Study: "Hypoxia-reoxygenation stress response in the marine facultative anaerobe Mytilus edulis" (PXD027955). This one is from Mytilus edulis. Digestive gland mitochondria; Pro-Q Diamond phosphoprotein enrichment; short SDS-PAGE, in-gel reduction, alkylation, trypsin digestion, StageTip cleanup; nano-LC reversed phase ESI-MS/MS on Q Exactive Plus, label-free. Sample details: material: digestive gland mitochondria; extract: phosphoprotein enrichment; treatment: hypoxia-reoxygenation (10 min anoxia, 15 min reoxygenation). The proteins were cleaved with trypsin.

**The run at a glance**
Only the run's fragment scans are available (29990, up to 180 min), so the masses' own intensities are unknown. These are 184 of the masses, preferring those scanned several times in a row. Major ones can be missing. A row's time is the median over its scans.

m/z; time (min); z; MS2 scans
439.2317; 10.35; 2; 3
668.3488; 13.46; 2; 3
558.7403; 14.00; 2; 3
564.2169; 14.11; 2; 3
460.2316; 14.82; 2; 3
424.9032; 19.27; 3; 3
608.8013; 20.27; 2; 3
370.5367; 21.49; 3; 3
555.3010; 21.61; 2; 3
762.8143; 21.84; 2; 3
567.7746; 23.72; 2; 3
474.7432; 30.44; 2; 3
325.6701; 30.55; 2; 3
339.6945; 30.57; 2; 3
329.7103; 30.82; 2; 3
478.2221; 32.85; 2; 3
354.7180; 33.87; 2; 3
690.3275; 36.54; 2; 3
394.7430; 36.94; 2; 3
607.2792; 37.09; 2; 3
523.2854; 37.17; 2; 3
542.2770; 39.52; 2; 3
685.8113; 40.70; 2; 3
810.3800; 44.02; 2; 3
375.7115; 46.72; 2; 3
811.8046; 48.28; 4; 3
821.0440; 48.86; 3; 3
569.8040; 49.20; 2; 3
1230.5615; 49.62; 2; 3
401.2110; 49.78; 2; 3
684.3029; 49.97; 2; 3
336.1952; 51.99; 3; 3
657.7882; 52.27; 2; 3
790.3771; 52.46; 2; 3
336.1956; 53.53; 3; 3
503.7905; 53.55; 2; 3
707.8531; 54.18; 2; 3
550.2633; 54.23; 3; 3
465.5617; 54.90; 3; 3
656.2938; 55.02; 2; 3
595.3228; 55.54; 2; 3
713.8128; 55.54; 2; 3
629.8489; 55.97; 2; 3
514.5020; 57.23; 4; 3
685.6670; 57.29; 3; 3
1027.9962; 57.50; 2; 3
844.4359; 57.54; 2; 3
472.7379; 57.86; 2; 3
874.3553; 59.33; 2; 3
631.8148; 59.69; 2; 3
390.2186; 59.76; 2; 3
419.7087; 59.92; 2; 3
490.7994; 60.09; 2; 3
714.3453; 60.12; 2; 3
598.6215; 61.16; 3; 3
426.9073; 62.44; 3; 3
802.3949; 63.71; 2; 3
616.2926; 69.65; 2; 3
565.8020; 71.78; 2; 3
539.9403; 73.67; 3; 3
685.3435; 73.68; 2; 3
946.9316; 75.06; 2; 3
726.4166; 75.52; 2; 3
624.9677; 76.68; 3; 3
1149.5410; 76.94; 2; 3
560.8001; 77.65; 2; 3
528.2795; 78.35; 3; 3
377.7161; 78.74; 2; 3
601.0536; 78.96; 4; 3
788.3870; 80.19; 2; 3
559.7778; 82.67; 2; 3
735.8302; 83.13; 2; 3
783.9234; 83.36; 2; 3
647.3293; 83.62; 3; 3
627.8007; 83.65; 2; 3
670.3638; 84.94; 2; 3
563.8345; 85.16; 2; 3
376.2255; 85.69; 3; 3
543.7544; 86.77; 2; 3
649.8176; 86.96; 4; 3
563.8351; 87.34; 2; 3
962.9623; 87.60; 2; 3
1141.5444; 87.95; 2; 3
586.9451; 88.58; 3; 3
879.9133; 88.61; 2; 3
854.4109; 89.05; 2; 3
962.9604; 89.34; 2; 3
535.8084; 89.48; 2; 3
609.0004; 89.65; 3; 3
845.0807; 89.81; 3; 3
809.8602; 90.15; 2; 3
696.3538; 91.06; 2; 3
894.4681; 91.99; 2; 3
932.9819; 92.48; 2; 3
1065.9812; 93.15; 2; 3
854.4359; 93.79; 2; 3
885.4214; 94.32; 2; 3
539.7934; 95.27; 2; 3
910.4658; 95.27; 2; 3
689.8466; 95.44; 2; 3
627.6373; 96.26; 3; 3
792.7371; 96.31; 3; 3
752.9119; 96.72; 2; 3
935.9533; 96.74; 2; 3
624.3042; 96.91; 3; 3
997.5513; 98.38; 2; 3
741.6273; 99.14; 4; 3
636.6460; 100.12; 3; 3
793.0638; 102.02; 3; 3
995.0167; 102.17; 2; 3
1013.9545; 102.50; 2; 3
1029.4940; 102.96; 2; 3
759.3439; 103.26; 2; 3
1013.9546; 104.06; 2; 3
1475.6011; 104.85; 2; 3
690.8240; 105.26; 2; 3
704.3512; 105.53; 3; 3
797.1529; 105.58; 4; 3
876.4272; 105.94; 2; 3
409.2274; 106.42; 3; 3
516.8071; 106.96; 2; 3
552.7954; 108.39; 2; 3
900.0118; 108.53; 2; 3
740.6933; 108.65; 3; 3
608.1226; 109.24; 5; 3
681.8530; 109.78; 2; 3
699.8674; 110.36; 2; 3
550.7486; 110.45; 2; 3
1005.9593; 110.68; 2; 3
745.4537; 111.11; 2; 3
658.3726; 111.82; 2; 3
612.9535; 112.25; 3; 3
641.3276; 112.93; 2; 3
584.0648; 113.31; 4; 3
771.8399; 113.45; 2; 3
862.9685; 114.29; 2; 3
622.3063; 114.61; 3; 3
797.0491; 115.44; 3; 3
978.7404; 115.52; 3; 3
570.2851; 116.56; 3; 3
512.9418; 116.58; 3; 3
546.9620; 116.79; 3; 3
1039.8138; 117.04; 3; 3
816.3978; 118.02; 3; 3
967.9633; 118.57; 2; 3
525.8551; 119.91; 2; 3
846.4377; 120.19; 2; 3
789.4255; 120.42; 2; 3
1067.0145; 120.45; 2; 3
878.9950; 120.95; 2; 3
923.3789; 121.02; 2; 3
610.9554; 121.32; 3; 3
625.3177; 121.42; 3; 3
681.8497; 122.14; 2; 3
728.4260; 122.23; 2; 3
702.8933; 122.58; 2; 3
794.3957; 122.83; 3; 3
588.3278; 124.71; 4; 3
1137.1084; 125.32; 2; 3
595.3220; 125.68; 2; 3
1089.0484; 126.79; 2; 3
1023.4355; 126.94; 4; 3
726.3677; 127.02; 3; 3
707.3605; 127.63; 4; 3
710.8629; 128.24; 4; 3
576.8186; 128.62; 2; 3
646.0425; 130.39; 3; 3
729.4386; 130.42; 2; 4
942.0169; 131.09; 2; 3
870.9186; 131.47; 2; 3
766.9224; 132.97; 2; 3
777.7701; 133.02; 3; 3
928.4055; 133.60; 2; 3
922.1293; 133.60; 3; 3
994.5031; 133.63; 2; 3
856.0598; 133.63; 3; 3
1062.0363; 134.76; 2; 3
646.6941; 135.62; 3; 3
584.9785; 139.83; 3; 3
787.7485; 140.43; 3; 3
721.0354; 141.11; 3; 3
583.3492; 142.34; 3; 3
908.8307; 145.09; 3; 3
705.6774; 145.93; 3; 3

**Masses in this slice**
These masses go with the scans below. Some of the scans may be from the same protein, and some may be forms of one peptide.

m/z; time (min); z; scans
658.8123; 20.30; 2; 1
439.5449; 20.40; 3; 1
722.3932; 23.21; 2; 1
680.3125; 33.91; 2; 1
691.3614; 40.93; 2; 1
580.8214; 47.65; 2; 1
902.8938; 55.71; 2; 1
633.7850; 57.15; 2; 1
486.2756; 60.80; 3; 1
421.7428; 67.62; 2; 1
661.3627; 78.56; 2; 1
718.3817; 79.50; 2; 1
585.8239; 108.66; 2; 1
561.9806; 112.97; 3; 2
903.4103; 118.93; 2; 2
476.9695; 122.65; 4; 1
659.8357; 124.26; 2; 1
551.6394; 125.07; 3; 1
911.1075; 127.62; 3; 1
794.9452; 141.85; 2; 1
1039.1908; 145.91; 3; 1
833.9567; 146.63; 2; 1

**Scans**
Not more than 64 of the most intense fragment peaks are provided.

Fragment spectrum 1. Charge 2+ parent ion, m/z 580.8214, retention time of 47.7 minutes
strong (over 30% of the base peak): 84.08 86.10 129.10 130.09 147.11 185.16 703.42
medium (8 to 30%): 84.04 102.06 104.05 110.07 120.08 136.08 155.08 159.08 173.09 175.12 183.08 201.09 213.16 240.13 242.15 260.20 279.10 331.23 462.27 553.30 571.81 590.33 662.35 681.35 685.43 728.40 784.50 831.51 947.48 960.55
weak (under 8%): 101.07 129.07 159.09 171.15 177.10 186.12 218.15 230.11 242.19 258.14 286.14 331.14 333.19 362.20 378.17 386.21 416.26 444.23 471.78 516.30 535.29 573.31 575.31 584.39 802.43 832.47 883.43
Possible peptides:
1. EAEKLQMALK, 99%
Matched peaks:
y1 147.11
y2 260.20
y3 331.23
y4 462.27
y5 590.33
y6 703.42
y7 831.51
y7^2 416.26
y8 960.55
y9^2 516.30
b2 201.09
y1-H2O 129.10
y1-NH3 130.09
y2-H2O 242.19
y5-NH3 573.31
y8-H2O^2 471.78
b2-H2O 183.08
b5-H2O 553.30
b6-H2O 681.35
b8-H2O 883.43
a1 102.06
a2 173.09
precursor-H2O^2 571.81
internal EK-H2O 240.13
internal LQ 242.15
internal EK 258.14
internal QMA 331.14
internal LQMA 444.23
immonium E-H2O 84.04
immonium K-NH3 84.08
immonium L/I 86.10
immonium Q 101.07
immonium M 104.05

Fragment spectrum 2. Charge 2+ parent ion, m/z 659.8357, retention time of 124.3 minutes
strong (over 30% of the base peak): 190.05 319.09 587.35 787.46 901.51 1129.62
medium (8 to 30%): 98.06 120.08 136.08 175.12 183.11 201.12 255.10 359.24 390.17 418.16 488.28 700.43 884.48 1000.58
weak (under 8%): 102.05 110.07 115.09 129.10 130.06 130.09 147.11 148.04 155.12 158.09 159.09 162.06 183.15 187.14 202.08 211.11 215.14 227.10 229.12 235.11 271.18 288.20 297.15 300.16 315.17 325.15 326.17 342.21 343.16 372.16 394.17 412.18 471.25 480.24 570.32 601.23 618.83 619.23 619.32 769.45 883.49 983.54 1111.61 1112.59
Possible peptides:
1. [Acetyl]-M[Oxidation]EVNSIVEALR, 99%
Matched peaks:
y1 175.12
y2 288.20
y3 359.24
y4 488.28
y5 587.35
y6 700.43
y7 787.46
y8 901.51
y9 1000.58
y10 1129.62
b1 190.05
b2 319.09
b3 418.16
b5 619.23
y1-NH3 158.09
y2-NH3 271.18
y4-NH3 471.25
y5-NH3 570.32
y6-NH3^2 342.21
y7-H2O 769.45
y8-H2O 883.49
y8-NH3 884.48
y10-H2O 1111.61
y10-NH3 1112.59
b2-CH4SO 255.10
b5-H2O 601.23
a1 162.06
a3 390.17
internal SI-H2O 183.11
internal SI 201.12
internal NS 202.08
internal EV-H2O 211.11
internal EV 229.12
internal NSI-H2O 297.15
internal VEA 300.16
internal NSI 315.17
internal EVN-H2O 325.15
internal EVN 343.16
immonium E 102.05

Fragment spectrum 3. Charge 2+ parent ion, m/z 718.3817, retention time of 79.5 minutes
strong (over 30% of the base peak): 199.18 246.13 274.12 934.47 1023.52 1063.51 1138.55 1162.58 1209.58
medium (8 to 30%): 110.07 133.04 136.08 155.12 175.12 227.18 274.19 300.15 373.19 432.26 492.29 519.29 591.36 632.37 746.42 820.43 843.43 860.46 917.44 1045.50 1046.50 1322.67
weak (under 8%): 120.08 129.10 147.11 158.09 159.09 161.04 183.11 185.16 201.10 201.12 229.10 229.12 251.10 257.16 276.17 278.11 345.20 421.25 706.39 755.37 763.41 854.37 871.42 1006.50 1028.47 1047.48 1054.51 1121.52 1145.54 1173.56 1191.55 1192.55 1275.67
Possible peptides:
1. ILADYNNLSGVTR, 99%
Matched peaks:
y1 175.12
y2 276.17
y4 432.26
y5 519.29
y6 632.37
y7 746.42
y8 860.46
y9 1023.52
y10 1138.55
y11 1209.58
y12 1322.67
b2 227.18
y1-NH3 158.09
y8-NH3 843.43
y9-NH3 1006.50
y10-NH3 1121.52
y11-NH3 1192.55
a2 199.18
internal LS-H2O 183.11
internal LS 201.12
internal YN 278.11
internal LAD 300.15
immonium Y 136.08
Probably mixed in: C[Carbamidomethyl]LVENGGDVAFVR [z=2] - b2 274.12, y2 274.19, b3 373.19, y3 421.25, y4 492.29, y5 591.36, y7 763.41, y8 820.43, y9 934.47, y10 1063.51, y11 1162.58, y12 1275.67

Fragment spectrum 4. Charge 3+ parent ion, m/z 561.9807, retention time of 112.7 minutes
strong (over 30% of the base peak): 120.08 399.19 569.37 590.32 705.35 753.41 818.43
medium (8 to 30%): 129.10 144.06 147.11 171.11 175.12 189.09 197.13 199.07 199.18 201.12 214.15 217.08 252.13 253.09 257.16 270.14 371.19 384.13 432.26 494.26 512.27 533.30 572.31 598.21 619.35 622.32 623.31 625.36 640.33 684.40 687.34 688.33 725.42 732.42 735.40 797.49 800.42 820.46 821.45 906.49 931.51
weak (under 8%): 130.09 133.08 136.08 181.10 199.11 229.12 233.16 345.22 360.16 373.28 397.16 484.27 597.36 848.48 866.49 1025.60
Possible peptides:
1. QLPTAELLLDGTSAVR, 99%
Matched peaks:
y1 175.12
y3 345.22
y4 432.26
y5 533.30
y6 590.32
y7 705.35
y8 818.43
y9 931.51
b6 640.33
b7 753.41
b8 866.49
y2-NH3 257.16
y6-H2O 572.31
y7-H2O 687.34
y8-H2O 800.42
b5-NH3 494.26
b6-H2O 622.32
b7-H2O 735.40
b8-H2O 848.48
a2 214.15
a7 725.42
internal AV 171.11
internal PT-H2O 181.10
internal TS 189.09
internal PT 199.11
internal LD-CO 201.12
internal LD 229.12
internal PTA-H2O 252.13
internal PTA 270.14
internal PTAE 399.19
internal PTAEL 512.27
internal PTAELL 625.36
Probably mixed in: VDILDPALLR [z=2] - y5 569.37, y6 684.40, y7 797.49, y9 1025.60

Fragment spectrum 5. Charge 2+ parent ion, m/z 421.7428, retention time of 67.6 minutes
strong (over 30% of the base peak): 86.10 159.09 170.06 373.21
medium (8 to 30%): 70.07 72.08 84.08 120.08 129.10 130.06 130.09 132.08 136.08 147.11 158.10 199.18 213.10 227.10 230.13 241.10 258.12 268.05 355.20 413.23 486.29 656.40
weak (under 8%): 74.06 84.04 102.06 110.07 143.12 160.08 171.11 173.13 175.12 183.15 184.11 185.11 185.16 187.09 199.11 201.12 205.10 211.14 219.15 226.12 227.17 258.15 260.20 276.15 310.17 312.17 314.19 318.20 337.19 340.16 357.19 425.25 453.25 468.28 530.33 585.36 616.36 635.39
Possible peptides:
1. WAVLPEK, 99%
Matched peaks:
y1 147.11
y2 276.15
y3 373.21
y4 486.29
y5 585.36
y6 656.40
b2 258.12
b3 357.19
y1-H2O 129.10
y1-NH3 130.09
y2-H2O 258.15
y3-H2O 355.20
y4-H2O 468.28
a2 230.13
precursor-NH3^2 413.23
internal AV-CO 143.12
internal AV 171.11
internal LP-CO 183.15
internal PE-CO 199.11
internal LP 211.14
internal PE 227.10
immonium P 70.07
immonium V 72.08
immonium E-H2O 84.04
immonium K-NH3 84.08
immonium L/I 86.10
immonium E 102.06
immonium W 159.09

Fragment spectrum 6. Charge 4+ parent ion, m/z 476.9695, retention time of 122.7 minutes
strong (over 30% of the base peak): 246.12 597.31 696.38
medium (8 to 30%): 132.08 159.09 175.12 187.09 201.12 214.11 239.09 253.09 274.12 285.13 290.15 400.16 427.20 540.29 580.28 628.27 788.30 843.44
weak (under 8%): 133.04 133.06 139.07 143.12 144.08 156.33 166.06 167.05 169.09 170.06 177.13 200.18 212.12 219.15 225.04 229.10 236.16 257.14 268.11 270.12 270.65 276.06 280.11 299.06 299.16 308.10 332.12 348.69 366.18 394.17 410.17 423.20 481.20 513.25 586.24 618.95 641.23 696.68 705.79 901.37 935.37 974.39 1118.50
Possible peptides:
1. SWFHDIDC[Carbamidomethyl]FVGLHDR via the M+1 peak, 99%
Matched peaks:
y1 175.12
y2 290.15
y3 427.20
y3^2 214.11
y4 540.29
y4^2 270.65
y5 597.31
y5^2 299.16
y6 696.38
y6^2 348.69
y7 843.44
y9 1118.50
b2 274.12
y3-NH3 410.17
y5-NH3 580.28
a2 246.12
internal HD 253.09
internal FH-CO 257.14
internal DC[Carbamidomethyl] 276.06
internal C[Carbamidomethyl]F-CO 280.11
internal FH 285.13
internal C[Carbamidomethyl]F 308.10
internal HDI 366.18
internal FHD 400.16
internal GLHD 423.20
internal HDID 481.20
internal FHDI 513.25
internal WFHD 586.24
immonium C(cam) 133.04
immonium W 159.09

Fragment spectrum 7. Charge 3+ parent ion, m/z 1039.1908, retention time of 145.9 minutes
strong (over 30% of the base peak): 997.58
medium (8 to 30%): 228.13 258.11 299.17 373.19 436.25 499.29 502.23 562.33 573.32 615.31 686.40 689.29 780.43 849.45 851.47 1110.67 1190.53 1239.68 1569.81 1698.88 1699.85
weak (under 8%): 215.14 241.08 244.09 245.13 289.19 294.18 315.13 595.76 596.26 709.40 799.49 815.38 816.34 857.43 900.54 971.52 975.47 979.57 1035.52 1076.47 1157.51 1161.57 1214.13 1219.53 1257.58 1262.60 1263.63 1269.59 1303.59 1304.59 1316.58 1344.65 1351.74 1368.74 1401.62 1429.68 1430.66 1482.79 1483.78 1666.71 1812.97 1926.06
Possible peptides:
1. VQAQDM[Oxidation]PFQELIESDQEIPTLLHFAAK via the M+1 peak, 90%
2. VQAQDM[Oxidation]PFQELIESDQ[Deamidated]EIPTLLHFAAK, 10%
Matched peaks, assuming the first:
y3 289.19
y4 436.25
y5 573.32
y6 686.40
y7 799.49
y8 900.54
y9 997.58
y9^2 499.29
y10 1110.67
y13 1482.79
y14 1569.81
y15 1698.88
y23^2 1344.65
b2 228.13
b3 299.17
b6 689.29
b10 1190.53
b11 1303.59
y9-H2O 979.57
internal TL 215.14
internal QD 244.09
internal PF 245.13
internal QE 258.11
internal AQD 315.13
internal PFQ 373.19
internal PFQE 502.23
internal PTLLH 562.33
internal PFQEL 615.31
internal PTLLHF 709.40
b11 iso1 1304.59

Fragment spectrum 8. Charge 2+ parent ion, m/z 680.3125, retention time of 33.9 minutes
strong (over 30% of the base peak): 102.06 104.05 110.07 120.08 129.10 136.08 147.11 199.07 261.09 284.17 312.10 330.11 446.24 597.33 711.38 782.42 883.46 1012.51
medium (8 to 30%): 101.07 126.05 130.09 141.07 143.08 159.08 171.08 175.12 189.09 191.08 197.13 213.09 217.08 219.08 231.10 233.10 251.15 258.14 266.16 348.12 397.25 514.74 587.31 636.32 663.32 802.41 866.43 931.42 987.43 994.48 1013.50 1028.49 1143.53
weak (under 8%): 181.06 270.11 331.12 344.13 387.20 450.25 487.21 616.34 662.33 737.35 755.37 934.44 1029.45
Possible peptides:
1. ESMETANAELHK, 99%
Matched peaks:
y1 147.11
y2 284.17
y3 397.25
y5 597.33
y6 711.38
y7 782.42
y8 883.46
y9 1012.51
y10 1143.53
b2 217.08
b3 348.12
y1-H2O 129.10
y1-NH3 130.09
y2-H2O 266.16
y8-NH3 866.43
y9-H2O 994.48
b2-H2O 199.07
b3-H2O 330.11
a1 102.06
a2 189.09
internal SM-CO 191.08
internal ET-H2O 213.09
internal SM 219.08
internal ET 231.10
internal ME-CO 233.10
internal LH 251.15
internal ME 261.09
immonium M 104.05
immonium H 110.07

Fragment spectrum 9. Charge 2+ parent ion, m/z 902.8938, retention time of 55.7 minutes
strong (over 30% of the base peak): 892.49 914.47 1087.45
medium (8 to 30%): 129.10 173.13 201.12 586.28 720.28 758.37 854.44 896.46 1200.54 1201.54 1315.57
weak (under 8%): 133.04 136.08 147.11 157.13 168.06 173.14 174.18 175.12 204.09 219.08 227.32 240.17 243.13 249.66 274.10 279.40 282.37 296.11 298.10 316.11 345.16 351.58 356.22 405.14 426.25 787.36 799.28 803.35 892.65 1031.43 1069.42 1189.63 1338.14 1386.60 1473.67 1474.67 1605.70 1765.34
Possible peptides:
1. TVMSADIGEDAEC[Carbamidomethyl]HAAK, 99%
Matched peaks:
y1 147.11
y4 426.25
y5 586.28
y10 1087.45
y11 1200.54
y12 1315.57
y13 1386.60
b2 201.12
y1-H2O 129.10
y10-H2O 1069.42
a2 173.13
internal SAD 274.10
internal MSAD 405.14
immonium C(cam) 133.04
y11 iso1 1201.54

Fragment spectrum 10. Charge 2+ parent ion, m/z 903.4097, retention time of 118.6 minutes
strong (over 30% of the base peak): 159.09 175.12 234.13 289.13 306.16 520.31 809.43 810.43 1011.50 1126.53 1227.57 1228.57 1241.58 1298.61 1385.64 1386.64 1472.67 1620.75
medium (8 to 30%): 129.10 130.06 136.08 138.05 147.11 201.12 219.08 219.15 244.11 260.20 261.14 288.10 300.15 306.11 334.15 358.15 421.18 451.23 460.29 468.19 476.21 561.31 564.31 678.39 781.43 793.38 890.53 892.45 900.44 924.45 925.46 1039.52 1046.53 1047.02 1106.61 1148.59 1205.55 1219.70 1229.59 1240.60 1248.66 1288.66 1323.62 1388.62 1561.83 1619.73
Possible peptides:
1. WFSSATDSDMAFTLAR, 99%
Matched peaks:
y1 175.12
y4 460.29
y6 678.39
y7 809.43
y8 924.45
y9 1011.50
y10 1126.53
y11 1227.57
y12 1298.61
y13 1385.64
y14 1472.67
y15 1619.73
b2 334.15
b3 421.18
a2 306.16
immonium W 159.09
y11 iso1 1228.57
y13 iso1 1386.64

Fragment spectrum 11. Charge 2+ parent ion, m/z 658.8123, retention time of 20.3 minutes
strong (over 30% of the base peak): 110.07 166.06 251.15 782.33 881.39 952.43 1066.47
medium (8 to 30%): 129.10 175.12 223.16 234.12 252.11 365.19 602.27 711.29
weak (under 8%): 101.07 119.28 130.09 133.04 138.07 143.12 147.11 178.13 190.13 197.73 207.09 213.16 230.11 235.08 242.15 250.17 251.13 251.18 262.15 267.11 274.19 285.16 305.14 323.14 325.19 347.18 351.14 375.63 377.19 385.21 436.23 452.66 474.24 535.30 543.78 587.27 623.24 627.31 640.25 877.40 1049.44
Possible peptides:
1. IHNAVAAC[Carbamidomethyl]SSMR, 99%
Matched peaks:
y1 175.12
y5 640.25
y6 711.29
y7 782.33
y8 881.39
y9 952.43
y10 1066.47
y11^2 602.27
b2 251.15
b3 365.19
b4 436.23
b5 535.30
y10-NH3 1049.44
b3-H2O 347.18
a2 223.16
internal AVA 242.15
internal HN 252.11
internal NAV 285.16
internal HNA 323.14
immonium H 110.07
immonium C(cam) 133.04

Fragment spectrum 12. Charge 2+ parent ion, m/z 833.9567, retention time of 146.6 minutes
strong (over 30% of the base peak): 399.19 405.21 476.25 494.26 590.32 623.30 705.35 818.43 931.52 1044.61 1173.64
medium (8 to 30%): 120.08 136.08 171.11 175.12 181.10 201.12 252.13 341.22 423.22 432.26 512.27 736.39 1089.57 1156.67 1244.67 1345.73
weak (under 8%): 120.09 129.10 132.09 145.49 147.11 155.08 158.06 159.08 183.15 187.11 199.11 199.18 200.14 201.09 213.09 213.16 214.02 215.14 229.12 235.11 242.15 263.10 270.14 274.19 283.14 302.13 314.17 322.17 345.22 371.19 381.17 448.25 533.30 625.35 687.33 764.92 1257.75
Against scan 4, the neutral mass is about 17.02 Da lighter. Recurring here: scan 4's y1, y3, y4, y5, y6, y7, y8 and y9. Moved by the same mass: that scan's b6 to 623.30, b7 to 736.39.
Possible peptides:
1. [Gln->pyro-Glu]-QLPTAELLLDGTSAVR, 99%
Matched peaks:
y1 175.12
y2 274.19
y3 345.22
y4 432.26
y5 533.30
y6 590.32
y7 705.35
y8 818.43
y9 931.52
y10 1044.61
y11 1173.64
y12 1244.67
y13 1345.73
b3 322.17
b4 423.22
b5 494.26
b6 623.30
b7 736.39
b4-H2O 405.21
b5-H2O 476.25
internal GT 159.08
internal AV 171.11
internal PT-H2O 181.10
internal PT 199.11
internal AE 201.09
internal LD-CO 201.12
internal LD 229.12
internal PTA-H2O 252.13
internal PTA 270.14
internal AEL 314.17
internal PTAE 399.19
internal PTAEL 512.27

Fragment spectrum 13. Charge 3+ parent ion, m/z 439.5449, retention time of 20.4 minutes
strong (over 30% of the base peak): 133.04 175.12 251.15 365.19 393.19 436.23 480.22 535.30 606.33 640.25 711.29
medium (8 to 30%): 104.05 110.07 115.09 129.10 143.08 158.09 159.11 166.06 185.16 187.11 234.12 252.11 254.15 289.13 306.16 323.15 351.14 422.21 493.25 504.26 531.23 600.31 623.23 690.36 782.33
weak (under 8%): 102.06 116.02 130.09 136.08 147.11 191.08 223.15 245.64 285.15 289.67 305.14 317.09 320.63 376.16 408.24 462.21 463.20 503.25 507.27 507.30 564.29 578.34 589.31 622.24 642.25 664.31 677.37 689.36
The same neutral mass as scan 11, at another charge and at about the same time. Recurring here: scan 11's b2, b3, b4, b5, y1, y5, y6 and y7.
Possible peptides:
1. IHNAVAAC[Carbamidomethyl]SSMR, 99%
Matched peaks:
y1 175.12
y2 306.16
y3 393.19
y4 480.22
y5 640.25
y5^2 320.63
y6 711.29
y7 782.33
b2 251.15
b3 365.19
b4 436.23
b5 535.30
b6 606.33
b7 677.37
y1-NH3 158.09
y2-NH3 289.13
y3-NH3 376.16
y4-H2O 462.21
y4-NH3 463.20
y5-H2O 622.24
y5-NH3 623.23
b6-NH3 589.31
a2 223.15
a4 408.24
a5 507.30
a6 578.34
internal AA-CO 115.09
internal AA 143.08
internal HN 252.11
internal NAV 285.15
internal HNA 323.15
internal HNAV 422.21
immonium M 104.05
immonium H 110.07
immonium C(cam) 133.04

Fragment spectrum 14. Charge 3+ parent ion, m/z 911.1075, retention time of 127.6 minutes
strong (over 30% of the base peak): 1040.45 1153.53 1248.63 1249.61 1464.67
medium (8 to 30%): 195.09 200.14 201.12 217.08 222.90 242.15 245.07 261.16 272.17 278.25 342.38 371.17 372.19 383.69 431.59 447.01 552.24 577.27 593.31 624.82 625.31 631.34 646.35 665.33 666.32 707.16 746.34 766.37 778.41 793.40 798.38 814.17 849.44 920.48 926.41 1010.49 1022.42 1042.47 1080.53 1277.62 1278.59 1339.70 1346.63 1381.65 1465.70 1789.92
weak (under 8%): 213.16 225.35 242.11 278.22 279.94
Possible peptides:
1. HGLEDLTC[Carbamidomethyl]NILDTPGSSAAFQIENK via the M+1 peak, 99%
Matched peaks:
y2 261.16
y5 631.34
y6 778.41
y7 849.44
y8 920.48
y12 1248.63
y12^2 624.82
y14 1464.67
b2 195.09
b5 552.24
b6 665.33
b7 766.37
b7^2 383.69
b8 926.41
b9 1040.45
b10 1153.53
b10^2 577.27
b12 1381.65
y3-H2O 372.19
b9-H2O 1022.42
b11-NH3^2 625.31
internal DT 217.08
internal PGS 242.11
internal QI 242.15

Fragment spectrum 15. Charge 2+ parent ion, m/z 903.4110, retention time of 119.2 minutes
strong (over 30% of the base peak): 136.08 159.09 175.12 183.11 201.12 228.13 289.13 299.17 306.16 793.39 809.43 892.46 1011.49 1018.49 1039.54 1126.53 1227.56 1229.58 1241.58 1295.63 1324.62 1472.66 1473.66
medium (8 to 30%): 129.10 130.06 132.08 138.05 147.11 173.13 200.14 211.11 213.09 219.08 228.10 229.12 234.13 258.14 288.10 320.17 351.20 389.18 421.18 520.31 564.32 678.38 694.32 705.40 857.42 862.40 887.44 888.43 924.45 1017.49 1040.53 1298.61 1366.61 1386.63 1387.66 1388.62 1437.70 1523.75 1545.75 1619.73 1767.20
The same precursor as scan 10. Recurring here: scan 10's y7, y8, y9, y10, y11, y12, y14 and y15.
Possible peptides:
1. WFSSATDSDMAFTLAR, 99%
Matched peaks:
y1 175.12
y6 678.38
y7 809.43
y8 924.45
y9 1011.49
y10 1126.53
y11 1227.56
y12 1298.61
y14 1472.66
y15 1619.73
b3 421.18
a2 306.16
immonium W 159.09
y14 iso1 1473.66

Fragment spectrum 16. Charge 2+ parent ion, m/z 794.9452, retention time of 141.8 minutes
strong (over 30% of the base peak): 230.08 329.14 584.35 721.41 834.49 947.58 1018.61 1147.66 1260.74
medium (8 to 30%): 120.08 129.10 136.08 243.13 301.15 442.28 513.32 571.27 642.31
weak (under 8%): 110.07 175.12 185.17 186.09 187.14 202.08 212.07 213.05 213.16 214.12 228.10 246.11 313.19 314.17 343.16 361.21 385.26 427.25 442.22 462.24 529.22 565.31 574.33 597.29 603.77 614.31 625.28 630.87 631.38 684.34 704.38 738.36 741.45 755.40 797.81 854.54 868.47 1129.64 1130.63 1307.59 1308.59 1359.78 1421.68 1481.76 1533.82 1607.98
Possible peptides:
1. DNVIEAIIHAAGPIR, 99%
Matched peaks:
y1 175.12
y3 385.26
y4 442.28
y6 584.35
y7 721.41
y7^2 361.21
y8 834.49
y9 947.58
y10 1018.61
y11 1147.66
y11^2 574.33
y12 1260.74
y12^2 630.87
b2 230.08
b3 329.14
b4 442.22
b5 571.27
b6 642.31
b8 868.47
y7-NH3 704.38
y11-H2O 1129.64
y11-NH3 1130.63
b2-H2O 212.07
b2-NH3 213.05
b6-NH3 625.28
b7-NH3 738.36
a2 202.08
a3 301.15
internal VI-CO 185.17
internal VI 213.16
internal NV 214.12
internal IE 243.13
internal IEA 314.17
immonium H 110.07
y12^2 iso1 631.38

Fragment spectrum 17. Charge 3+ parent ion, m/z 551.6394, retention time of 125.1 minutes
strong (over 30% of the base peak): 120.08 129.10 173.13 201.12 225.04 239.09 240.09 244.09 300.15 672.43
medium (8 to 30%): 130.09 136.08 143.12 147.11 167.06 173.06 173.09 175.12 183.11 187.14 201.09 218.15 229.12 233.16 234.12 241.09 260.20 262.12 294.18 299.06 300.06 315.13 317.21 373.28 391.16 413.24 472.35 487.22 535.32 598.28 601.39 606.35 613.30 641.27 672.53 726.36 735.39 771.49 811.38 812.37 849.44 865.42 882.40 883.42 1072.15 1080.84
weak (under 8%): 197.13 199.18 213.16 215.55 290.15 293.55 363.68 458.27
Possible peptides:
1. DGALHM[Oxidation]IGAVAEVLLK, 99%
Matched peaks:
y1 147.11
y2 260.20
y3 373.28
y3^2 187.14
y4 472.35
y5 601.39
y6 672.43
y7 771.49
b2 173.06
b3 244.09
b6 641.27
b8 811.38
b9 882.40
y1-H2O 129.10
y1-NH3 130.09
internal VAE 300.15
internal AEVL 413.24

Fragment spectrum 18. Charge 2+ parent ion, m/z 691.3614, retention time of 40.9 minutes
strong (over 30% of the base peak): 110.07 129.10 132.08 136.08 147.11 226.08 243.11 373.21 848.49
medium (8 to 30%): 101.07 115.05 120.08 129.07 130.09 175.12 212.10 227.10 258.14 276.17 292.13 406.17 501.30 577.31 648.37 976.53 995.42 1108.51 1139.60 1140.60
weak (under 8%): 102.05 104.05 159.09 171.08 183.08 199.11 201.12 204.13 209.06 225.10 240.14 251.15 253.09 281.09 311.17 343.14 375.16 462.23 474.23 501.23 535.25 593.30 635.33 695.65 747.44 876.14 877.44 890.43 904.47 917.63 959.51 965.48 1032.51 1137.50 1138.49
Possible peptides:
1. NQYQTVFKPEK, 99%
Matched peaks:
y1 147.11
y3 373.21
y4 501.30
y5 648.37
y6 747.44
y7 848.49
y8 976.53
y9 1139.60
b2 243.11
b3 406.17
y1-H2O 129.10
y1-NH3 130.09
y2-H2O 258.14
y8-NH3 959.51
b2-H2O 225.10
b2-NH3 226.08
internal PE-CO 199.11
internal TV 201.12
internal PE 227.10
internal FK 276.17
internal QY 292.13
immonium Q 101.07
immonium E 102.05
immonium F 120.08
immonium Y 136.08
y9 iso1 1140.60

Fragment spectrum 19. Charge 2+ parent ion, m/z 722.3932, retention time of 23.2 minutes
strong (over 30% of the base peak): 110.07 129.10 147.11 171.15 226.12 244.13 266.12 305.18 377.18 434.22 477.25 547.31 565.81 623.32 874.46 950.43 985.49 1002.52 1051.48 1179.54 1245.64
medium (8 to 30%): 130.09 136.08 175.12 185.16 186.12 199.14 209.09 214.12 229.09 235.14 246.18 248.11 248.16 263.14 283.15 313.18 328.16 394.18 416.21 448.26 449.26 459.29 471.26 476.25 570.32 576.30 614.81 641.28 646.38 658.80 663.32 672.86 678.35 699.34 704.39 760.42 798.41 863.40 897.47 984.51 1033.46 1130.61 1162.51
Possible peptides:
1. VVDKQNNVIEGTK, 99%
Matched peaks:
y1 147.11
y2 248.16
y3 305.18
y4 434.22
y5 547.31
y6 646.38
y7 760.42
y8 874.46
y9 1002.52
y10 1130.61
y10^2 565.81
y11 1245.64
y11^2 623.32
y12^2 672.86
b2 199.14
b5 570.32
b7 798.41
b8 897.47
y1-H2O 129.10
y1-NH3 130.09
y4-H2O 416.21
y9-H2O 984.51
y9-NH3 985.49
y11-NH3^2 614.81
a2 171.15
internal NV-CO 186.12
internal NV 214.12
internal NN 229.09
internal DK 244.13
internal NNV 328.16
internal VDKQ 471.26

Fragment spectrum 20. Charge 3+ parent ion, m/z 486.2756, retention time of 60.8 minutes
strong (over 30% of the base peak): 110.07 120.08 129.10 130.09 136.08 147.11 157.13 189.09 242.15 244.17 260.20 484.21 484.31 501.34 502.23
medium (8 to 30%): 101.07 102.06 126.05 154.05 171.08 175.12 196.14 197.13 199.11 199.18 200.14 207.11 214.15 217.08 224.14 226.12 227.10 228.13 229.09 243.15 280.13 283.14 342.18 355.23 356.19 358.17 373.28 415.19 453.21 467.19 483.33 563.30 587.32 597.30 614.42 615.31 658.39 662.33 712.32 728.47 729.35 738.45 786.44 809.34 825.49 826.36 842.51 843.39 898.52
Possible peptides:
1. KNDGSLNNIQIIK, 99%
Matched peaks:
y1 147.11
y2 260.20
y3 373.28
y4 501.34
y5 614.42
y6 728.47
y7 842.51
b2 243.15
b3 358.17
b4 415.19
b5 502.23
b6 615.31
b7 729.35
b8 843.39
y1-H2O 129.10
y1-NH3 130.09
y4-H2O 483.33
y4-NH3 484.31
b2-NH3 226.12
b3-NH3^2 171.08
b5-H2O 484.21
b6-H2O 597.30
b7-NH3 712.32
b8-NH3 826.36
a6 587.32
internal LN-CO 200.14
internal IQ-CO 214.15
internal LN 228.13
internal NN 229.09
internal IQ 242.15
internal LNN 342.18
internal IQI 355.23
internal NIQ 356.19
immonium Q 101.07

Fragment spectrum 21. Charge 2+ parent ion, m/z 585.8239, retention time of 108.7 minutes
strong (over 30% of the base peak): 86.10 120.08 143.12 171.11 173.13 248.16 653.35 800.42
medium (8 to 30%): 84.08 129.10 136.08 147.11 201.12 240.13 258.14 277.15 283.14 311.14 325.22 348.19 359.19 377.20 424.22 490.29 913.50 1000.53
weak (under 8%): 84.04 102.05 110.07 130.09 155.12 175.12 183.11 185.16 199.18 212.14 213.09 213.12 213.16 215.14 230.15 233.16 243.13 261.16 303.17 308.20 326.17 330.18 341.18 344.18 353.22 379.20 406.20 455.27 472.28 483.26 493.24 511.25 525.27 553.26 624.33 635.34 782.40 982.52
Possible peptides:
1. GLSLFYLETK, 99%
Matched peaks:
y1 147.11
y2 248.16
y3 377.20
y4 490.29
y5 653.35
y6 800.42
y7 913.50
y8 1000.53
b2 171.11
b3 258.14
y1-H2O 129.10
y1-NH3 130.09
y3-H2O 359.19
y4-H2O 472.28
y5-H2O 635.34
y6-H2O 782.40
y8-H2O 982.52
b3-H2O 240.13
b4-H2O 353.22
a2 143.12
a3 230.15
internal LS-CO 173.13
internal LS-H2O 183.11
internal LS 201.12
internal LE-CO 215.14
internal LF-CO 233.16
internal LE 243.13
internal LF 261.16
internal YL 277.15
internal FY-CO 283.14
internal FY 311.14
internal LET-H2O 326.17
internal LET 344.18
internal SLF 348.19
internal YLE 406.20
internal LFY 424.22
internal SLFY 511.25
internal FYLE 553.26
immonium E-H2O 84.04
immonium K-NH3 84.08
immonium L/I 86.10
immonium E 102.05
immonium F 120.08
immonium Y 136.08

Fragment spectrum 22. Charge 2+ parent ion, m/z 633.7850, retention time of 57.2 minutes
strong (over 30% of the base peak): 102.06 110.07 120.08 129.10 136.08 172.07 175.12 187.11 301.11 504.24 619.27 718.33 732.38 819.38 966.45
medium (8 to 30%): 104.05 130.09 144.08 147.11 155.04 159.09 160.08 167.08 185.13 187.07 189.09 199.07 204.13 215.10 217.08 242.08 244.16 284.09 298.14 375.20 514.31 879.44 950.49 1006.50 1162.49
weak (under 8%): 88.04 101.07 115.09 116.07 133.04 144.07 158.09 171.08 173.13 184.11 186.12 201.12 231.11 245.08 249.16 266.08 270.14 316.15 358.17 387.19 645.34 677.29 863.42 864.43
Possible peptides:
1. NGEFTVDEAER, 99%
Matched peaks:
y1 175.12
y3 375.20
y4 504.24
y5 619.27
y6 718.33
y7 819.38
y8 966.45
b2 172.07
b3 301.11
y1-NH3 158.09
y3-NH3 358.17
b2-NH3 155.04
b3-NH3 284.09
a2 144.08
internal TV-CO 173.13
internal GE 187.07
internal VD-CO 187.11
internal TV 201.12
internal VD 215.10
internal DE-CO 217.08
internal DE 245.08
internal TVD-H2O 298.14
internal TVD 316.15
immonium D 88.04
immonium E 102.06
immonium F 120.08

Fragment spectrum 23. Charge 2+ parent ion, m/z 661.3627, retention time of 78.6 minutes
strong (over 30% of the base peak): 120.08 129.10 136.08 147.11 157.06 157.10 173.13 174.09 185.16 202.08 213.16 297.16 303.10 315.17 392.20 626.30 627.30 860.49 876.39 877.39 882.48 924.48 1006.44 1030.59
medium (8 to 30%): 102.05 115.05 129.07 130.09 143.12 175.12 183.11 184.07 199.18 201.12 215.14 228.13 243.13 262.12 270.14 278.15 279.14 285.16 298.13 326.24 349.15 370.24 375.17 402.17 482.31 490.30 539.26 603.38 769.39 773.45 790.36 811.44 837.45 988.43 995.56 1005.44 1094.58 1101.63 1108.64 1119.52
Possible peptides:
1. GVAGISSM[Oxidation]LTLTR, 99%
Matched peaks:
y1 175.12
y4 490.30
y5 603.38
y7 837.45
y8 924.48
y10 1094.58
b2 157.10
b3 228.13
b4 285.16
y7-CH4SO 773.45
y8-CH4SO 860.49
y10-CH4SO 1030.59
a2 129.10
Probably mixed in: NSLESYSFNMK [z=2] - y1 147.11, b2 202.08, y2 278.15, b3 315.17, y3 392.20, y4 539.26, y5 626.30, y7 876.39, y8 1005.44

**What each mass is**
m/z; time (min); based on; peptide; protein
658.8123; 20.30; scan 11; IHNAVAAC[Carbamidomethyl]SSMR; Acyl-CoA dehydrogenase family member 11 (A0A8S3VH60)
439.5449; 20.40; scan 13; IHNAVAAC[Carbamidomethyl]SSMR; Acyl-CoA dehydrogenase family member 11 (A0A8S3VH60)
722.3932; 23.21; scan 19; VVDKQNNVIEGTK; Acyl-CoA dehydrogenase family member 11 (A0A8S3VH60)
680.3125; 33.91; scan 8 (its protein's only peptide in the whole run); ESMETANAELHK; ADP-ribosylation factor-like protein 15 (A0A8S3SQF6) (rests on one peptide)
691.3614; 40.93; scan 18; NQYQTVFKPEK; PIK3AP1 (A0A8S3SNU5)
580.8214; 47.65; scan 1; EAEKLQMALK; Acyl-CoA dehydrogenase family member 11 (A0A8S3VH60)
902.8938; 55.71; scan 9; TVMSADIGEDAEC[Carbamidomethyl]HAAK; IPO7 (A0A8S3PUA7)
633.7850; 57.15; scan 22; NGEFTVDEAER; PIK3AP1 (A0A8S3SNU5)
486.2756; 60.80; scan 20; KNDGSLNNIQIIK; Acyl-CoA dehydrogenase family member 11 (A0A8S3VH60)
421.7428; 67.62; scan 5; WAVLPEK; IPO7 (A0A8S3PUA7)
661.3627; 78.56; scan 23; GVAGISSM[Oxidation]LTLTR; Acyl-CoA dehydrogenase family member 11 (A0A8S3VH60)
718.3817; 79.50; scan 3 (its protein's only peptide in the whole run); ILADYNNLSGVTR; COR domain-containing protein (A0A8S3VN28) (rests on one peptide)
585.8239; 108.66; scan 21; GLSLFYLETK; Acyl-CoA dehydrogenase family member 11 (A0A8S3VH60)
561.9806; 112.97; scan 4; QLPTAELLLDGTSAVR; Acyl-CoA dehydrogenase family member 11 (A0A8S3VH60)
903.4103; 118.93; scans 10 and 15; WFSSATDSDMAFTLAR; Acyl-CoA dehydrogenase family member 11 (A0A8S3VH60)
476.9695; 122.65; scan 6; SWFHDIDC[Carbamidomethyl]FVGLHDR via the M+1 peak; IPO7 (A0A8S3PUA7)
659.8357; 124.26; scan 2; [Acetyl]-M[Oxidation]EVNSIVEALR; IPO7 (A0A8S3PUA7)
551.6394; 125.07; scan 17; DGALHM[Oxidation]IGAVAEVLLK; IPO7 (A0A8S3PUA7)
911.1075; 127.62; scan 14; HGLEDLTC[Carbamidomethyl]NILDTPGSSAAFQIENK via the M+1 peak; PIK3AP1 (A0A8S3SNU5)
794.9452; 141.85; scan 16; DNVIEAIIHAAGPIR; IPO7 (A0A8S3PUA7)
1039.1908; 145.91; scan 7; VQAQDM[Oxidation]PFQELIESDQEIPTLLHFAAK via the M+1 peak; PIK3AP1 (A0A8S3SNU5)
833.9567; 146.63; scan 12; [Gln->pyro-Glu]-QLPTAELLLDGTSAVR; Acyl-CoA dehydrogenase family member 11 (A0A8S3VH60)

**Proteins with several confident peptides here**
- Scans 1, 4, 10, 11, 12, 13, 15, 19, 20, 21 and 23: 8 peptides of Acyl-CoA dehydrogenase family member 11 (MEDL_67430, A0A8S3VH60). These scans cover residues 57-108, 117-132, 139-163 and 256-265 of its 349 residues.
- Scans 2, 5, 6, 9, 16 and 17: 6 peptides of IPO7 (MEDL_3039, A0A8S3PUA7). These scans cover residues 1-11, 94-108, 127-133, 431-446, 723-739 and 818-832 of its 1035 residues.
- Scans 7, 14, 18 and 22: 4 peptides of PIK3AP1 (MEDL_35201, A0A8S3SNU5). These scans cover residues 291-342, 483-493 and 522-532 of its 783 residues.